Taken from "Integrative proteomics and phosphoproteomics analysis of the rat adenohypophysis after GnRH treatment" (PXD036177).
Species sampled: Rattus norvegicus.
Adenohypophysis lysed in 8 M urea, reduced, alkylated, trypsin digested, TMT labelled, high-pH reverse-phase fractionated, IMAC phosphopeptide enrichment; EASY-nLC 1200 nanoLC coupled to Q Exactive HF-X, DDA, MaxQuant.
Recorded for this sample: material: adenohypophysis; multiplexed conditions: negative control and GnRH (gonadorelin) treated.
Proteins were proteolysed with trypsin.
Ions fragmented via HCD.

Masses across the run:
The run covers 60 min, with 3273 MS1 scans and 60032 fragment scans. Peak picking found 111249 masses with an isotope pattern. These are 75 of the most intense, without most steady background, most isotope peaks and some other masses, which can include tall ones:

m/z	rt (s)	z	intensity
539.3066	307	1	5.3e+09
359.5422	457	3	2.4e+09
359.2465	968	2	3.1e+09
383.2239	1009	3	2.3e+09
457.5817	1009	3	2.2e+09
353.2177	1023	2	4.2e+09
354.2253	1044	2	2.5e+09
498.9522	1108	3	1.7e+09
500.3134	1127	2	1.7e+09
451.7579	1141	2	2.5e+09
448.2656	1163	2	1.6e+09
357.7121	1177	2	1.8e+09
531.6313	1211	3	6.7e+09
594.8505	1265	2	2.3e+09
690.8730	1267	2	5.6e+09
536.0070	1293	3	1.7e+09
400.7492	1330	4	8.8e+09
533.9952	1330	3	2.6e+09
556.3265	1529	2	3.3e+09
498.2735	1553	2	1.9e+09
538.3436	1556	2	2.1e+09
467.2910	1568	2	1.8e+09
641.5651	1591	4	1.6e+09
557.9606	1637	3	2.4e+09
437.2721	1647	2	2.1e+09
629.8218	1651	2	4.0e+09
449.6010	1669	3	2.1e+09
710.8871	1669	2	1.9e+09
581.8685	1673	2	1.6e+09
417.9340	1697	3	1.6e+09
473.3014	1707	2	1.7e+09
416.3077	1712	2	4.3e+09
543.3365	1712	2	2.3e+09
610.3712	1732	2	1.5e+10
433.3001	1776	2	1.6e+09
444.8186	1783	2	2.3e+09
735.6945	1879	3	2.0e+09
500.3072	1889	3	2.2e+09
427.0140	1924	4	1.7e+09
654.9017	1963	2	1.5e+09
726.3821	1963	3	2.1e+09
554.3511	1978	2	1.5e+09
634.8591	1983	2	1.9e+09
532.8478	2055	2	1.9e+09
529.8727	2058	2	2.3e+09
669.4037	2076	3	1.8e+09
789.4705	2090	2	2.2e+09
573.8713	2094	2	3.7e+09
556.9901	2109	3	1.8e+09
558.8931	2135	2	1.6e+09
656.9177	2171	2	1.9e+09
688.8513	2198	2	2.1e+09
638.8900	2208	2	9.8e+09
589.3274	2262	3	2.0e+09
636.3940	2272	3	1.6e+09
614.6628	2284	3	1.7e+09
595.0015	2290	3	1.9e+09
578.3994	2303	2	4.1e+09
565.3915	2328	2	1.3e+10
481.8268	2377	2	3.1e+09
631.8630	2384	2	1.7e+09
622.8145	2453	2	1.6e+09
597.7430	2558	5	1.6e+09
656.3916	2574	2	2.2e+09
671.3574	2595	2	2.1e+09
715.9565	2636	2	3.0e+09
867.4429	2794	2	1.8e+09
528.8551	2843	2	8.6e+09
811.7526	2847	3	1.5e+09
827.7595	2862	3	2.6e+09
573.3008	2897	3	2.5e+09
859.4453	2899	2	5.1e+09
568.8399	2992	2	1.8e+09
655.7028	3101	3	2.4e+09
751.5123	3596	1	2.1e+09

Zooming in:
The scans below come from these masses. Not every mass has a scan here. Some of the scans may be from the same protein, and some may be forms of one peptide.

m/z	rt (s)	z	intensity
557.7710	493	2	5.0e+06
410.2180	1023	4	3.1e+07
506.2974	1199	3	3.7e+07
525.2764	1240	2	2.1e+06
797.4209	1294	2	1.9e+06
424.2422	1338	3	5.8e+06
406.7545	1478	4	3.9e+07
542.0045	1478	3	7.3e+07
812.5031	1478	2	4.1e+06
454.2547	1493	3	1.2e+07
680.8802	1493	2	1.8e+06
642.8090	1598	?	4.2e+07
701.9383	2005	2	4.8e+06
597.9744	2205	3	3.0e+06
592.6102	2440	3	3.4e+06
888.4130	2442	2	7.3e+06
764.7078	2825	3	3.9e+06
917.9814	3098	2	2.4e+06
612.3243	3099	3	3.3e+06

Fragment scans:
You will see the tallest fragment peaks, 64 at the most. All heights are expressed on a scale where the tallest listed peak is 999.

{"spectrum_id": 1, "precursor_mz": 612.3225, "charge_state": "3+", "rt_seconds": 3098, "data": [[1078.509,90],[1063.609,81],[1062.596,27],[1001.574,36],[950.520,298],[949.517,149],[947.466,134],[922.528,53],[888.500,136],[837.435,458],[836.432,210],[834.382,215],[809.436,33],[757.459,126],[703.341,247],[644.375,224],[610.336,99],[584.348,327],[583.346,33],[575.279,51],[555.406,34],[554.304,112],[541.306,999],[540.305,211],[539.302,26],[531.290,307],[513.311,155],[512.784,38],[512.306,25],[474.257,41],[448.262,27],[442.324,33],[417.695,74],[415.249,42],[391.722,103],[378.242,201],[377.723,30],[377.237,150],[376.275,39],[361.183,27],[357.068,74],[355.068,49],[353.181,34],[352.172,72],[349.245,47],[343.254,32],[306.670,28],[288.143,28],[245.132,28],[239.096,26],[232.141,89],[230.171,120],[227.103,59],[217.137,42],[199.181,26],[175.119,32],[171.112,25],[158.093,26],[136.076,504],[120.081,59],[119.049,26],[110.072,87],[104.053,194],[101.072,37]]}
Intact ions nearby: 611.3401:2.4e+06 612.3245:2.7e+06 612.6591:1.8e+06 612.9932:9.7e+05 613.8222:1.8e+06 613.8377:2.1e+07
Matched peaks:
101.07 imm. Q
104.05 imm. M
158.09 y1-NH3
175.12 y1
230.17 intact tag
232.14 y2
361.18 y3
415.25 b2
531.29 y5
575.28 b3
644.38 y6
703.34 b4
757.46 y7
834.38 b5
888.50 y8
947.47 b6
1001.57 y9
1078.51 b7
Call: (tmt)-NAC(cam)QMLMILGLEGR
Conf.: 99%

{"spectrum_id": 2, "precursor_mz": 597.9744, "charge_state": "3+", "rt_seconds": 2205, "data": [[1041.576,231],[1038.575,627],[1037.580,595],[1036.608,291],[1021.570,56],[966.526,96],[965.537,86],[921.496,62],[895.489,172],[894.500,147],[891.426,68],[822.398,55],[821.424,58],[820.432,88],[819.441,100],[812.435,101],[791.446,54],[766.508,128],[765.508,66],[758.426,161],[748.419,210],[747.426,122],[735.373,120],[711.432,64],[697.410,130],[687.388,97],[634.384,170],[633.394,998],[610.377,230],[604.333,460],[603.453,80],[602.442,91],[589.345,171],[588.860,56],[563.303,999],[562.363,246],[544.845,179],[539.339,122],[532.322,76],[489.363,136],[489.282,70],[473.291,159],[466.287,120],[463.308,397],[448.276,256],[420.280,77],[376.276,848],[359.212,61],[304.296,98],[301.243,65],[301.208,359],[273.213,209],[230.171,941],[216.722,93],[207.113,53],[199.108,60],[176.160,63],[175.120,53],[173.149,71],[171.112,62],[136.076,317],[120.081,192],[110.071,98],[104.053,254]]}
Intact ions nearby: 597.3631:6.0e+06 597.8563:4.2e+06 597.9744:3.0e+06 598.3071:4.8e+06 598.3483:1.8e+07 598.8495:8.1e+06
Matched peaks:
104.05 imm. M
120.08 imm. F
230.17 intact tag
376.28 y1
463.31 y2
473.29 b3
604.33 b4
610.38 y3
697.41 y4
735.37 b5
812.44 y5
822.40 b6
891.43 b7-H2O
Call: (tmt)-TAAMMSSADSFSK(tmt)
Conf.: 98%

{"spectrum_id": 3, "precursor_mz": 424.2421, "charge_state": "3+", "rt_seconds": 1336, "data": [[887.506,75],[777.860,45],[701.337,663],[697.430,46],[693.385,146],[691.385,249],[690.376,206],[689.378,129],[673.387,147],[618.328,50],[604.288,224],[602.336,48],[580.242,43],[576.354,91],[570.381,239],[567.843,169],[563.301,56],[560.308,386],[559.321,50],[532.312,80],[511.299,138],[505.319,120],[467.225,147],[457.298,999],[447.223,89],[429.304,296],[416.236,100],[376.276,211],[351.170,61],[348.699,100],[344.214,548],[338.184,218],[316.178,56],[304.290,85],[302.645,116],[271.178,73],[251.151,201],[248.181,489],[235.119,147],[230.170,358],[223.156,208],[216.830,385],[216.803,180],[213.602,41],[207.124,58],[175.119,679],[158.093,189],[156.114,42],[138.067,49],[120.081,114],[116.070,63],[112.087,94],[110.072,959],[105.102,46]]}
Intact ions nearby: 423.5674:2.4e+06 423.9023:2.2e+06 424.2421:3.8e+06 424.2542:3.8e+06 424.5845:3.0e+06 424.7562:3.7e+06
Matched peaks:
110.07 imm. H
112.09 imm. R-NH3
158.09 y1-NH3
175.12 y1
207.12 int(PH-CO)
230.17 intact tag
235.12 int(PH)
302.65 y4^2
338.18 y2
344.21 b1
351.17 y5^2
429.30 a2
457.30 b2
467.23 y3
570.38 b3
604.29 y4
701.34 y5
Call: (tmt)-NIIPHEYR
Conf.: 99%

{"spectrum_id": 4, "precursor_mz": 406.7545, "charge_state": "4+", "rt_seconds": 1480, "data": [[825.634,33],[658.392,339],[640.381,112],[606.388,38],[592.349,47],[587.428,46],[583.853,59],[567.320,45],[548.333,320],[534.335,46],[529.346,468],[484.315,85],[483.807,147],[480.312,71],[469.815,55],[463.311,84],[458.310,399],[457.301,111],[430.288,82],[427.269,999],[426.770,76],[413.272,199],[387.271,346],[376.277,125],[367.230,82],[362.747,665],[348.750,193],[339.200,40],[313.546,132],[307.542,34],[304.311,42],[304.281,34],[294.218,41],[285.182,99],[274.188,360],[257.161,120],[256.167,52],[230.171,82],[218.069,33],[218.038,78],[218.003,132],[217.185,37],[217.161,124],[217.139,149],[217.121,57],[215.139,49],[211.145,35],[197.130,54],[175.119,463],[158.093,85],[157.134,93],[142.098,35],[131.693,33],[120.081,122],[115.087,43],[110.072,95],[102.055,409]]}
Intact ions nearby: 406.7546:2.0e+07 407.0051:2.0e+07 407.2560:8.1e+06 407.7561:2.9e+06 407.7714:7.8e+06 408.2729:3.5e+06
Matched peaks:
102.06 imm. E
110.07 imm. H
158.09 y1-NH3
175.12 y1
230.17 intact tag
256.17 int(AAI)
257.16 y2-NH3
274.19 y2
285.18 b3^3
294.22 b1^2
362.75 b2^2
387.27 y3
427.27 b3^2
458.31 y4
483.81 b4^2
529.35 y5
548.33 b5^2
583.85 b6^2
587.43 b1
640.38 y6-H2O
658.39 y6
Call: (tmt)-K(tmt)HEIEAAIVR
Conf.: 99%

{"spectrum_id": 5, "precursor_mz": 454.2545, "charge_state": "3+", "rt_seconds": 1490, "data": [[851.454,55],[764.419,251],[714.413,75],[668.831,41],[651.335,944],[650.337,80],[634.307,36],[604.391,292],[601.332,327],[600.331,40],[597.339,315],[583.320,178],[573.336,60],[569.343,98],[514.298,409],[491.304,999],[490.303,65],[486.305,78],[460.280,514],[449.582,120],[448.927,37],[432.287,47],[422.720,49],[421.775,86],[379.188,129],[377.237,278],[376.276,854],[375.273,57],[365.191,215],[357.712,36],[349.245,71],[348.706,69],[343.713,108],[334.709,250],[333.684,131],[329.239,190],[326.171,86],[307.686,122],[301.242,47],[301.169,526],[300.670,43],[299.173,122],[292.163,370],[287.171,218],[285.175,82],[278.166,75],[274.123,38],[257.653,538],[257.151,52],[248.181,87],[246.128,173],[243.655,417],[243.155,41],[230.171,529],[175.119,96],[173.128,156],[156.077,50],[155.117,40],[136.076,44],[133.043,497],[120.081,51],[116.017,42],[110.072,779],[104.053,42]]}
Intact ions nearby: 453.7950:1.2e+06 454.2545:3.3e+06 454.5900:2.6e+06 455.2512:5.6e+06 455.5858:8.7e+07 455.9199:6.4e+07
Matched peaks:
104.05 imm. M
110.07 imm. H
133.04 imm. C(cam)
230.17 intact tag
299.17 b3^2
301.24 a1
329.24 b1
376.28 y1
379.19 b4^2
432.29 a2
460.28 b2
491.30 y2
569.34 a3
597.34 b3
604.39 y3
764.42 y4
Call: (tmt)-VMHC(cam)LDK(tmt)
Conf.: 99%

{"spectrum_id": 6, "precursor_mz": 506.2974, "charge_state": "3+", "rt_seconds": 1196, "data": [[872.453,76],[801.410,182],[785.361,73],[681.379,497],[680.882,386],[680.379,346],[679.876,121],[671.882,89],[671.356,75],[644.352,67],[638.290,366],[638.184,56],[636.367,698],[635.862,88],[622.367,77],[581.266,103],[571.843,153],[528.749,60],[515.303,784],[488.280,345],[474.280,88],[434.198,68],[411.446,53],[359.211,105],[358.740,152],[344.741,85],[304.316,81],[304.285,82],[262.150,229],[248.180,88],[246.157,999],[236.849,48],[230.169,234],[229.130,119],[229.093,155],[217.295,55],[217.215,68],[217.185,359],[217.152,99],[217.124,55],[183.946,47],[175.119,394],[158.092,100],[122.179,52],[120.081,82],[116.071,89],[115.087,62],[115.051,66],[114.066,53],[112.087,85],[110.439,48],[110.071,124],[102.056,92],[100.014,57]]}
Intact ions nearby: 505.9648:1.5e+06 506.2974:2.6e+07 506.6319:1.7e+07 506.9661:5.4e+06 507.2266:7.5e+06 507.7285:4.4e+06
Matched peaks:
102.06 imm. E
112.09 imm. R-NH3
158.09 y1-NH3
175.12 y1
229.13 y2-NH3
230.17 intact tag
246.16 y2
358.74 b2^2
359.21 b1
488.28 y4
515.30 b5^2
571.84 b6^2
636.37 b7^2
671.88 b8^2
801.41 y7
Call: (tmt)-EK(tmt)PTDLEAR
Conf.: 98%

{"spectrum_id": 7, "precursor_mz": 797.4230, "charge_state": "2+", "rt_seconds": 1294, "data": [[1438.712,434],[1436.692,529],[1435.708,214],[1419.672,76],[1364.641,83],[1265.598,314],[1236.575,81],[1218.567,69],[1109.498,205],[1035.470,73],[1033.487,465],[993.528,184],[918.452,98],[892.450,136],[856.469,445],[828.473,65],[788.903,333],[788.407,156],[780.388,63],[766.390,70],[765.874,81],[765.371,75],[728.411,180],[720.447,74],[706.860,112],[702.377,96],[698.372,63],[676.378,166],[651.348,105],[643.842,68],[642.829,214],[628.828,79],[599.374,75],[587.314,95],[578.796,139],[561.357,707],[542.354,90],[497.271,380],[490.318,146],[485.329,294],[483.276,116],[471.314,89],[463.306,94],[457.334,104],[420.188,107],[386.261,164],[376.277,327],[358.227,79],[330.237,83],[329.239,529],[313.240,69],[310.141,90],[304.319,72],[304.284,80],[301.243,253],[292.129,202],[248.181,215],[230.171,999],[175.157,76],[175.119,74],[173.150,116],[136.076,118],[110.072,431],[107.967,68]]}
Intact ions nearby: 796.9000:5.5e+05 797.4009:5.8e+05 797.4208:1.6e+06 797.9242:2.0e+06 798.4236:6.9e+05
Matched peaks:
230.17 intact tag
301.24 a1
329.24 b1
376.28 y1
386.26 b2
457.33 a3
485.33 b3
490.32 y2
542.35 b4
561.36 y3
676.38 y4
702.38 b5
788.41 precursor-H2O^2
788.90 precursor-NH3^2
892.45 y6
918.45 b7
1033.49 b8
1035.47 y7-NH3
1109.50 y8
1218.57 b10
1265.60 y10
Call: (tmt)-VGVGC(cam)SEDANK(tmt)
Conf.: 99%

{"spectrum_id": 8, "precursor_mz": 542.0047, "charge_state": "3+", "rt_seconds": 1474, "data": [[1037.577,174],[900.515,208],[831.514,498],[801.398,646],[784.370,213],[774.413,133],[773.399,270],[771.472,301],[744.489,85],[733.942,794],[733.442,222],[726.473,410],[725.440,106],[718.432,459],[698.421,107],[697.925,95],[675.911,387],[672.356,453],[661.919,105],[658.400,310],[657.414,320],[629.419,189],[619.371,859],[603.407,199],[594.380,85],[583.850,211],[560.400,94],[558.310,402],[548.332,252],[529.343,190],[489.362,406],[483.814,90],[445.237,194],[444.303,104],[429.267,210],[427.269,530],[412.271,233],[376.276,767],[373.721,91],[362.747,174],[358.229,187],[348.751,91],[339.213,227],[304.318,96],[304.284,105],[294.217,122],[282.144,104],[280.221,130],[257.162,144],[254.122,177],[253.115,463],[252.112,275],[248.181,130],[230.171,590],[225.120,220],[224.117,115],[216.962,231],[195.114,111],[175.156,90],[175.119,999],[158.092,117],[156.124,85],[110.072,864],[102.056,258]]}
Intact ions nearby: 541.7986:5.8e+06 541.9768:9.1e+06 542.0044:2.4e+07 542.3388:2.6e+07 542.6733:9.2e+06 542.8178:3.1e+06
Same neutral mass as scan 4, at another charge and at about the same time. Recurring here: that scan's b1^2, b2^2, b3^2, b4^2, b5^2, b6^2, y1 and y5.
Matched peaks:
102.06 imm. E
110.07 imm. H
158.09 y1-NH3
175.12 y1
230.17 intact tag
257.16 y2-NH3
294.22 b1^2
362.75 b2^2
427.27 b3^2
483.81 b4^2
529.34 y5
548.33 b5^2
583.85 b6^2
619.37 b7^2
675.91 b8^2
725.44 b9^2
771.47 y7
900.52 y8
1037.58 y9
Call: (tmt)-K(tmt)HEIEAAIVR
Conf.: 99%

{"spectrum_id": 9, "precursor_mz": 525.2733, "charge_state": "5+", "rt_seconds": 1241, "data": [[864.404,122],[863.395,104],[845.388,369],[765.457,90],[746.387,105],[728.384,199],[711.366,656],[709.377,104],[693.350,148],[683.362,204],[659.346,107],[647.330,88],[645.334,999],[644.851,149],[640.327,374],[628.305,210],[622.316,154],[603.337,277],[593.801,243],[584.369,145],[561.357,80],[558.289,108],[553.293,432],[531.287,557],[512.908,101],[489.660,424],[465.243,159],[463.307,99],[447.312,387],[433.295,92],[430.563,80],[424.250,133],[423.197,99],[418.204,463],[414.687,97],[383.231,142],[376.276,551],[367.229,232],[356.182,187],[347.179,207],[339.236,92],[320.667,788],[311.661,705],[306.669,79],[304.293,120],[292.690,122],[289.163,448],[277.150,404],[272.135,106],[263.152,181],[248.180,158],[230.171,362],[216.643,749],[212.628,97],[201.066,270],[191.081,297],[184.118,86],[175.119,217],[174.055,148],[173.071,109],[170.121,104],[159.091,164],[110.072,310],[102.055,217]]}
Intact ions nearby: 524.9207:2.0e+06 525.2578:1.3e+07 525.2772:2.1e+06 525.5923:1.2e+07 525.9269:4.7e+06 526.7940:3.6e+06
Matched peaks:
102.06 imm. E
110.07 imm. H
159.09 imm. W
230.17 intact tag
292.69 y3^2
376.28 y1
383.23 b4^2
447.31 y2
465.24 y6^2
558.29 y7^2
584.37 y3
593.80 y8^2
645.33 b10-H2O^2
765.46 b4
Call: (tmt)-RIEHPTAGN(deam)TEAWEDTHAK(tmt)
Conf.: 40%
Also possible: (tmt)-RIEHPTAGNTEAWEDTHAK(tmt) picked at isotope +1, 10%
A deamidated peptide is hard to tell from a heavier isotope of the unmodified one.

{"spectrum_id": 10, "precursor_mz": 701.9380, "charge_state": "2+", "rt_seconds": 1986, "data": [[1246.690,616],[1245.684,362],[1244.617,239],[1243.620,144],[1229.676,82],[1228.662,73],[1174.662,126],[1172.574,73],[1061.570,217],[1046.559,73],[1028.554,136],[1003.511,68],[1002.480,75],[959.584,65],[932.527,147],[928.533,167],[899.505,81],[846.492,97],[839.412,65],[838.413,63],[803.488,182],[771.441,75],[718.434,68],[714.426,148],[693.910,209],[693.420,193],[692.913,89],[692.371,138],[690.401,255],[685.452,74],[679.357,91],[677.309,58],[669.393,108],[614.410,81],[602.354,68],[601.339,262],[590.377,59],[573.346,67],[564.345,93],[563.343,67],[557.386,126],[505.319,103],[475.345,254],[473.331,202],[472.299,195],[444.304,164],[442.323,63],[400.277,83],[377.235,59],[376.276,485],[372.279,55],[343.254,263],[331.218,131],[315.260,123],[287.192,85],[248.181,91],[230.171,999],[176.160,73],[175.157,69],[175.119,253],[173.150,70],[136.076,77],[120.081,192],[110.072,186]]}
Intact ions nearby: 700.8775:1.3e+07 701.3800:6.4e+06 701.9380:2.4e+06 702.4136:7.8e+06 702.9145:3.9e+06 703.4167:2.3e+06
Matched peaks:
230.17 intact tag
331.22 b1
376.28 y1
444.30 b2
475.35 y2
557.39 b3
573.35 y3-NH3
590.38 y3
685.45 b4
693.42 precursor-NH3^2
718.43 y4
846.49 y5
928.53 b6
959.58 y6
Call: (tmt)-TLLQQDVK(tmt)
Conf.: 99%
Likely also present: (tmt)-LEELGQEK(tmt), charge 2, m/z 702.41; its peaks: b2 472.30, y2 505.32, b3 601.34, y4 690.40, b4 714.43, y5 803.49, b6 899.51, y6 932.53, b7 1028.55, y7 1061.57

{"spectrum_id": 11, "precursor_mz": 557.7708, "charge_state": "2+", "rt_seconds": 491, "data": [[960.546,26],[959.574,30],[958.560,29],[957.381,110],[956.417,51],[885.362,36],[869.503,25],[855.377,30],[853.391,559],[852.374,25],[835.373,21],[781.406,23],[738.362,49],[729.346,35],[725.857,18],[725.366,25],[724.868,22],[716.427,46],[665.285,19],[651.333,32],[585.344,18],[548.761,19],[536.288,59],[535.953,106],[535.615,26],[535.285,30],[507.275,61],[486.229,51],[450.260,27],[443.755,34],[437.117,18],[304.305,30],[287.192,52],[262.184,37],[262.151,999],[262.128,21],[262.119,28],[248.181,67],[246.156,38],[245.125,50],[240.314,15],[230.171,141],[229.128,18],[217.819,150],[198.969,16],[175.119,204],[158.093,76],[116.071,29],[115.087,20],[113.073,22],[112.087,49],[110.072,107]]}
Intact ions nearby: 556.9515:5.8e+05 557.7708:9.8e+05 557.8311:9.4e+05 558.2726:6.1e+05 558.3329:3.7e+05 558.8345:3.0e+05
Matched peaks:
112.09 imm. R-NH3
158.09 y1-NH3
175.12 y1
230.17 intact tag
245.13 y2-NH3
262.15 y2
287.19 b1
450.26 b2
507.28 b3
548.76 precursor-H2O^2
651.33 b5
665.29 y7
738.36 b6
835.37 b7-H2O
853.39 b7
Call: (tmt)-GYGGSSDSR
Conf.: 90%

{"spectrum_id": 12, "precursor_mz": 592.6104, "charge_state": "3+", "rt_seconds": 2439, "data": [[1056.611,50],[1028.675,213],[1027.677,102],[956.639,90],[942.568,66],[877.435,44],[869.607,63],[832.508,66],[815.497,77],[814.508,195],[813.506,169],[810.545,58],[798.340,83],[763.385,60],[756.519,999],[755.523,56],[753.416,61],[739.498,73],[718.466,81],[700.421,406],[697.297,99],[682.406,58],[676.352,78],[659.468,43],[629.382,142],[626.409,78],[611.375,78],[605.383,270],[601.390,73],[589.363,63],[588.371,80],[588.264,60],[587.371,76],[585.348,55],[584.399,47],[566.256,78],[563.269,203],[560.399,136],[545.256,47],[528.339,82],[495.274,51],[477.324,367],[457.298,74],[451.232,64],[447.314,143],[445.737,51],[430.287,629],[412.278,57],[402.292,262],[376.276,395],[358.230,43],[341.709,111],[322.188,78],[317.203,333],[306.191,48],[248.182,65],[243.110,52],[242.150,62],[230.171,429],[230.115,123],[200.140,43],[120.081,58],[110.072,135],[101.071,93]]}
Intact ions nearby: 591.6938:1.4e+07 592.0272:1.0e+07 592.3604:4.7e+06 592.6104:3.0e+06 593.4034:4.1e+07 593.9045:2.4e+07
Matched peaks:
120.08 imm. F
230.17 intact tag
317.20 a1
322.19 y2
451.23 y3
545.26 b3-H2O
563.27 b3
566.26 y4
676.35 b4
697.30 y5
763.39 b5
798.34 y6
877.44 b6
Call: (tmt)-DMSISNTTMDEFR
Conf.: 90%

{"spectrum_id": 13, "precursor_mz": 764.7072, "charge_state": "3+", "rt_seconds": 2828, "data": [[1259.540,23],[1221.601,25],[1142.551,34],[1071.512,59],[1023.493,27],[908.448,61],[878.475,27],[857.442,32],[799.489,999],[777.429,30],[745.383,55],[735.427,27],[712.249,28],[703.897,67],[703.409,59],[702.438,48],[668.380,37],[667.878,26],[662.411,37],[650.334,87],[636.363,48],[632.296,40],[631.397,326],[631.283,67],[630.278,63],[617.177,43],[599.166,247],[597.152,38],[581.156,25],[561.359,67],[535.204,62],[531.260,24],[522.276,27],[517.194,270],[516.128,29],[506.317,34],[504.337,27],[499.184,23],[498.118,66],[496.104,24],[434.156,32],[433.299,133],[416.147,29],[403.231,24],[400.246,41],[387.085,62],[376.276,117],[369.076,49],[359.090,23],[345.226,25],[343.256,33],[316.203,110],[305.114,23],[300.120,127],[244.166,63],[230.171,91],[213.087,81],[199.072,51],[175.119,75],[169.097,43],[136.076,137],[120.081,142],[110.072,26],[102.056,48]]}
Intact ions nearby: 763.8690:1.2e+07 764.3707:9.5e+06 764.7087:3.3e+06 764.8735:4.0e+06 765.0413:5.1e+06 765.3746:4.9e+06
Matched peaks:
102.06 imm. E
136.08 imm. Y
175.12 y1
230.17 intact tag
403.23 y3
522.28 b2
632.30 y5
650.33 b3
745.38 y6
908.45 y7
1071.51 y8
1142.55 y9
1221.60 b9
Call: (tmt)-EYQLNDSAAYYLNDLDR
Conf.: 90%

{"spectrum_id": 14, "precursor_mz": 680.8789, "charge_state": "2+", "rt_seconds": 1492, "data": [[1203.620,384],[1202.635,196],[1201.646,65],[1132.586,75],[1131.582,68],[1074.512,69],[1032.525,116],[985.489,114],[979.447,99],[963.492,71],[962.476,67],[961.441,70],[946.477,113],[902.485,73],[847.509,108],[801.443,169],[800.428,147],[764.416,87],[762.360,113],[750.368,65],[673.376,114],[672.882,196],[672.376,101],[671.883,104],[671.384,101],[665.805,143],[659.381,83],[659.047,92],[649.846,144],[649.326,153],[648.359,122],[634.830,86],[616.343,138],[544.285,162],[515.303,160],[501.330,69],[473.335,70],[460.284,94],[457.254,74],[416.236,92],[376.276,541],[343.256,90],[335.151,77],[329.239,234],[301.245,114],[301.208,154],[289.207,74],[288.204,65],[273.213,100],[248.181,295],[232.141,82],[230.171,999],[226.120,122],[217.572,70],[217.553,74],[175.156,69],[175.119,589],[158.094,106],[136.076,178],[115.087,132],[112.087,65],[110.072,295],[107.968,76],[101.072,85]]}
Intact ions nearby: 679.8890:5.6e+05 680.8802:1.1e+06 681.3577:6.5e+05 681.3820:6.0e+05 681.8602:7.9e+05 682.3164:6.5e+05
The same neutral mass as scan 5, at another charge and at about the same time. The peaks in common include that scan's b1, b2, y1 and y4.
Matched peaks:
110.07 imm. H
230.17 intact tag
301.25 a1
329.24 b1
376.28 y1
460.28 b2
671.88 precursor-H2O^2
672.38 precursor-NH3^2
764.42 y4
985.49 b6
1032.53 y6
Call: (tmt)-VMHC(cam)LDK(tmt)
Conf.: 95%

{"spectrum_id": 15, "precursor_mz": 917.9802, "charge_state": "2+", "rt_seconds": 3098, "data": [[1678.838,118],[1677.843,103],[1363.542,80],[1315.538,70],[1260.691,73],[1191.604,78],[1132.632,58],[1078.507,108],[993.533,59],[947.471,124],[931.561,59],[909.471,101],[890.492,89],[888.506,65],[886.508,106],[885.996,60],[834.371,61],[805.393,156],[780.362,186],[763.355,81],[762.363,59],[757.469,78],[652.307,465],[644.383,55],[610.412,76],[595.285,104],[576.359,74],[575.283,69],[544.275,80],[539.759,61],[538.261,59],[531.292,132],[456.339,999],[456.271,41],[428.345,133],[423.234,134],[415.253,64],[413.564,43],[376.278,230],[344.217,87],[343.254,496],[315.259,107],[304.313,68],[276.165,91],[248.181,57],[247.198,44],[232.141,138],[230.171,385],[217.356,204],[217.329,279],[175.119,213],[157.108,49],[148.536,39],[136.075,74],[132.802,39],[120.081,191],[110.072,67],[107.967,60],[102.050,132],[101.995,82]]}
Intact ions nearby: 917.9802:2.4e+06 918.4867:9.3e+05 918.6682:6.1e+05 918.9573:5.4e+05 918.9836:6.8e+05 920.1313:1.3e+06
Same neutral mass as scan 1, at another charge and at about the same time. Recurring here: scan 1's b6, b7, y1, y2, y5, y6, y7 and y8.
Matched peaks:
157.11 y1-H2O
175.12 y1
230.17 intact tag
232.14 y2
344.22 b1
415.25 b2
531.29 y5
575.28 b3
644.38 y6
757.47 y7
834.37 b5
888.51 y8
909.47 precursor-NH3^2
947.47 b6
1078.51 b7
1132.63 y10
1191.60 b8
1260.69 y11
Call: (tmt)-NAC(cam)QMLMILGLEGR
Conf.: 99%

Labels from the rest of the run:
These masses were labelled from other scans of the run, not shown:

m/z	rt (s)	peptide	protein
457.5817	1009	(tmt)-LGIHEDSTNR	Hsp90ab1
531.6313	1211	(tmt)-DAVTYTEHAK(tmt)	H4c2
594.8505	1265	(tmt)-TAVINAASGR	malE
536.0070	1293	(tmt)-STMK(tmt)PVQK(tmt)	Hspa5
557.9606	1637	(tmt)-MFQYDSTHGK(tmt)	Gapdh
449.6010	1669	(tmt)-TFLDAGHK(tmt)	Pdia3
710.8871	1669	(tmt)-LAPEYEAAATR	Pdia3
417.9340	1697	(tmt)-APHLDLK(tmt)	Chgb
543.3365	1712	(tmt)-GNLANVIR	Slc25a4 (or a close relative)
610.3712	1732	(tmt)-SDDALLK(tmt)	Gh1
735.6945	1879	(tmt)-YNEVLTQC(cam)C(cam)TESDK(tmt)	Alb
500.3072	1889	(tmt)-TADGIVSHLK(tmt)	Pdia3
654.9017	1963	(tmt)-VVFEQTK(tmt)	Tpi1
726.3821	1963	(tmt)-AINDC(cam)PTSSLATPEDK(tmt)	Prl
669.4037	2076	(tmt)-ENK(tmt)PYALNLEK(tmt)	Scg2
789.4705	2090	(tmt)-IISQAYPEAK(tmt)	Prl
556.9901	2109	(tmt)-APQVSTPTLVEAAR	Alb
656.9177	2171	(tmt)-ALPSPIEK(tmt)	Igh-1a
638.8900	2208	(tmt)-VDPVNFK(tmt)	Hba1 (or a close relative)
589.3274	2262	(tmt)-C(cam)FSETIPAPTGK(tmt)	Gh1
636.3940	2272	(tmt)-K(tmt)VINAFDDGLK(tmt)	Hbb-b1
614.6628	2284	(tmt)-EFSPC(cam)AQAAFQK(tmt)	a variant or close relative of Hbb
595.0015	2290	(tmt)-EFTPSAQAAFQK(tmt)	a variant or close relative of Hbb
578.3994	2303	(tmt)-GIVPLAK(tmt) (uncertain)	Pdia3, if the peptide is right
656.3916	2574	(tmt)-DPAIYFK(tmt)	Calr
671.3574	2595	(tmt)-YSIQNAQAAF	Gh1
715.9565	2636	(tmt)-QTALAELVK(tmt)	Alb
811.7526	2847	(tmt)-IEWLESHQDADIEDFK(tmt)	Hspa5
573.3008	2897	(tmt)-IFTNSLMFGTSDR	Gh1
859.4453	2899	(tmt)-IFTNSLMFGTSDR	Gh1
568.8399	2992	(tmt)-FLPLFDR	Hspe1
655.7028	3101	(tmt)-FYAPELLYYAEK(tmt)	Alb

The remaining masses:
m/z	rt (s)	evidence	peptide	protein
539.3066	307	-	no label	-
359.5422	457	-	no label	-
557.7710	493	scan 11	(tmt)-GYGGSSDSR	Selenok
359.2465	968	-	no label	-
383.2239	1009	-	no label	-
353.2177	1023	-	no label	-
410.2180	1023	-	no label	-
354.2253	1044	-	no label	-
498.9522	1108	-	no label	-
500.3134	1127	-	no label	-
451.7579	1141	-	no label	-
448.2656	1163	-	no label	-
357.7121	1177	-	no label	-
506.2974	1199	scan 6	(tmt)-EK(tmt)PTDLEAR	Nf1
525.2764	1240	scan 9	(tmt)-RIEHPTAGN(deam)TEAWEDTHAK(tmt) (only a guess)	Nf1, if the peptide is right
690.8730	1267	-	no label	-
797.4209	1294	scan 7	(tmt)-VGVGC(cam)SEDANK(tmt)	Exd2
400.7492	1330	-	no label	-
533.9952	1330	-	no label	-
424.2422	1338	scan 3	(tmt)-NIIPHEYR	Exd2
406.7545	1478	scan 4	(tmt)-K(tmt)HEIEAAIVR	Cul3
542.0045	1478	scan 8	(tmt)-K(tmt)HEIEAAIVR	Cul3
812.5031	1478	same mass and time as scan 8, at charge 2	(tmt)-K(tmt)HEIEAAIVR	Cul3
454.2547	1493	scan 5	(tmt)-VMHC(cam)LDK(tmt)	Cul3
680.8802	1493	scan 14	(tmt)-VMHC(cam)LDK(tmt)	Cul3
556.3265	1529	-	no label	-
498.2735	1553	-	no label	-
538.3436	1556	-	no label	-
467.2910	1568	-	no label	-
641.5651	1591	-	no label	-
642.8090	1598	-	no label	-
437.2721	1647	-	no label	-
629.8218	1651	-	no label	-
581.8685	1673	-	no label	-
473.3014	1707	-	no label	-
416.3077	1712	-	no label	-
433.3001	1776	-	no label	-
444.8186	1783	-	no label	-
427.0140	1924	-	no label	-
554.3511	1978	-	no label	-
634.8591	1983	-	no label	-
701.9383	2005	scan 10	(tmt)-TLLQQDVK(tmt)	Selenok
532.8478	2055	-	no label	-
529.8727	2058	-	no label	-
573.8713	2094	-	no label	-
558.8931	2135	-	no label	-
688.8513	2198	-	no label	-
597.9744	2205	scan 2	(tmt)-TAAMMSSADSFSK(tmt)	Stxbp5
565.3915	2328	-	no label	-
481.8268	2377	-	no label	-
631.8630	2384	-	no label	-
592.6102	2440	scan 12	(tmt)-DMSISNTTMDEFR	Cul3
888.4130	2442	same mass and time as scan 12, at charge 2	(tmt)-DMSISNTTMDEFR	Cul3
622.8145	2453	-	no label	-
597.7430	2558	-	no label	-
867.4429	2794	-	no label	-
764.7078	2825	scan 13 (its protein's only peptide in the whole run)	(tmt)-EYQLNDSAAYYLNDLDR	Gnai1 (or a close relative) (rests on one peptide)
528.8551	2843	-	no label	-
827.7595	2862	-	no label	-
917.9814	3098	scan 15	(tmt)-NAC(cam)QMLMILGLEGR	Cul3
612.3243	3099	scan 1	(tmt)-NAC(cam)QMLMILGLEGR	Cul3
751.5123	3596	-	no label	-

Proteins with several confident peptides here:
- Scans 1, 4, 5, 8, 12, 14 and 15: 4 peptides of Cullin-3 (Cul3, B5DF89). These scans cover residues 185-198, 248-254, 476-488 and 700-709 of its 768 residues.
- Scans 3 and 7: 2 peptides of Exonuclease 3'-5' domain-containing protein 2 (Exd2, B2GUW4). These scans cover residues 191-201 and 460-467 of its 648 residues.
- Scans 10 and 11: 2 peptides of Selenoprotein K (Selenok, P59798). These scans cover residues 40-47 and 51-59 of its 94 residues.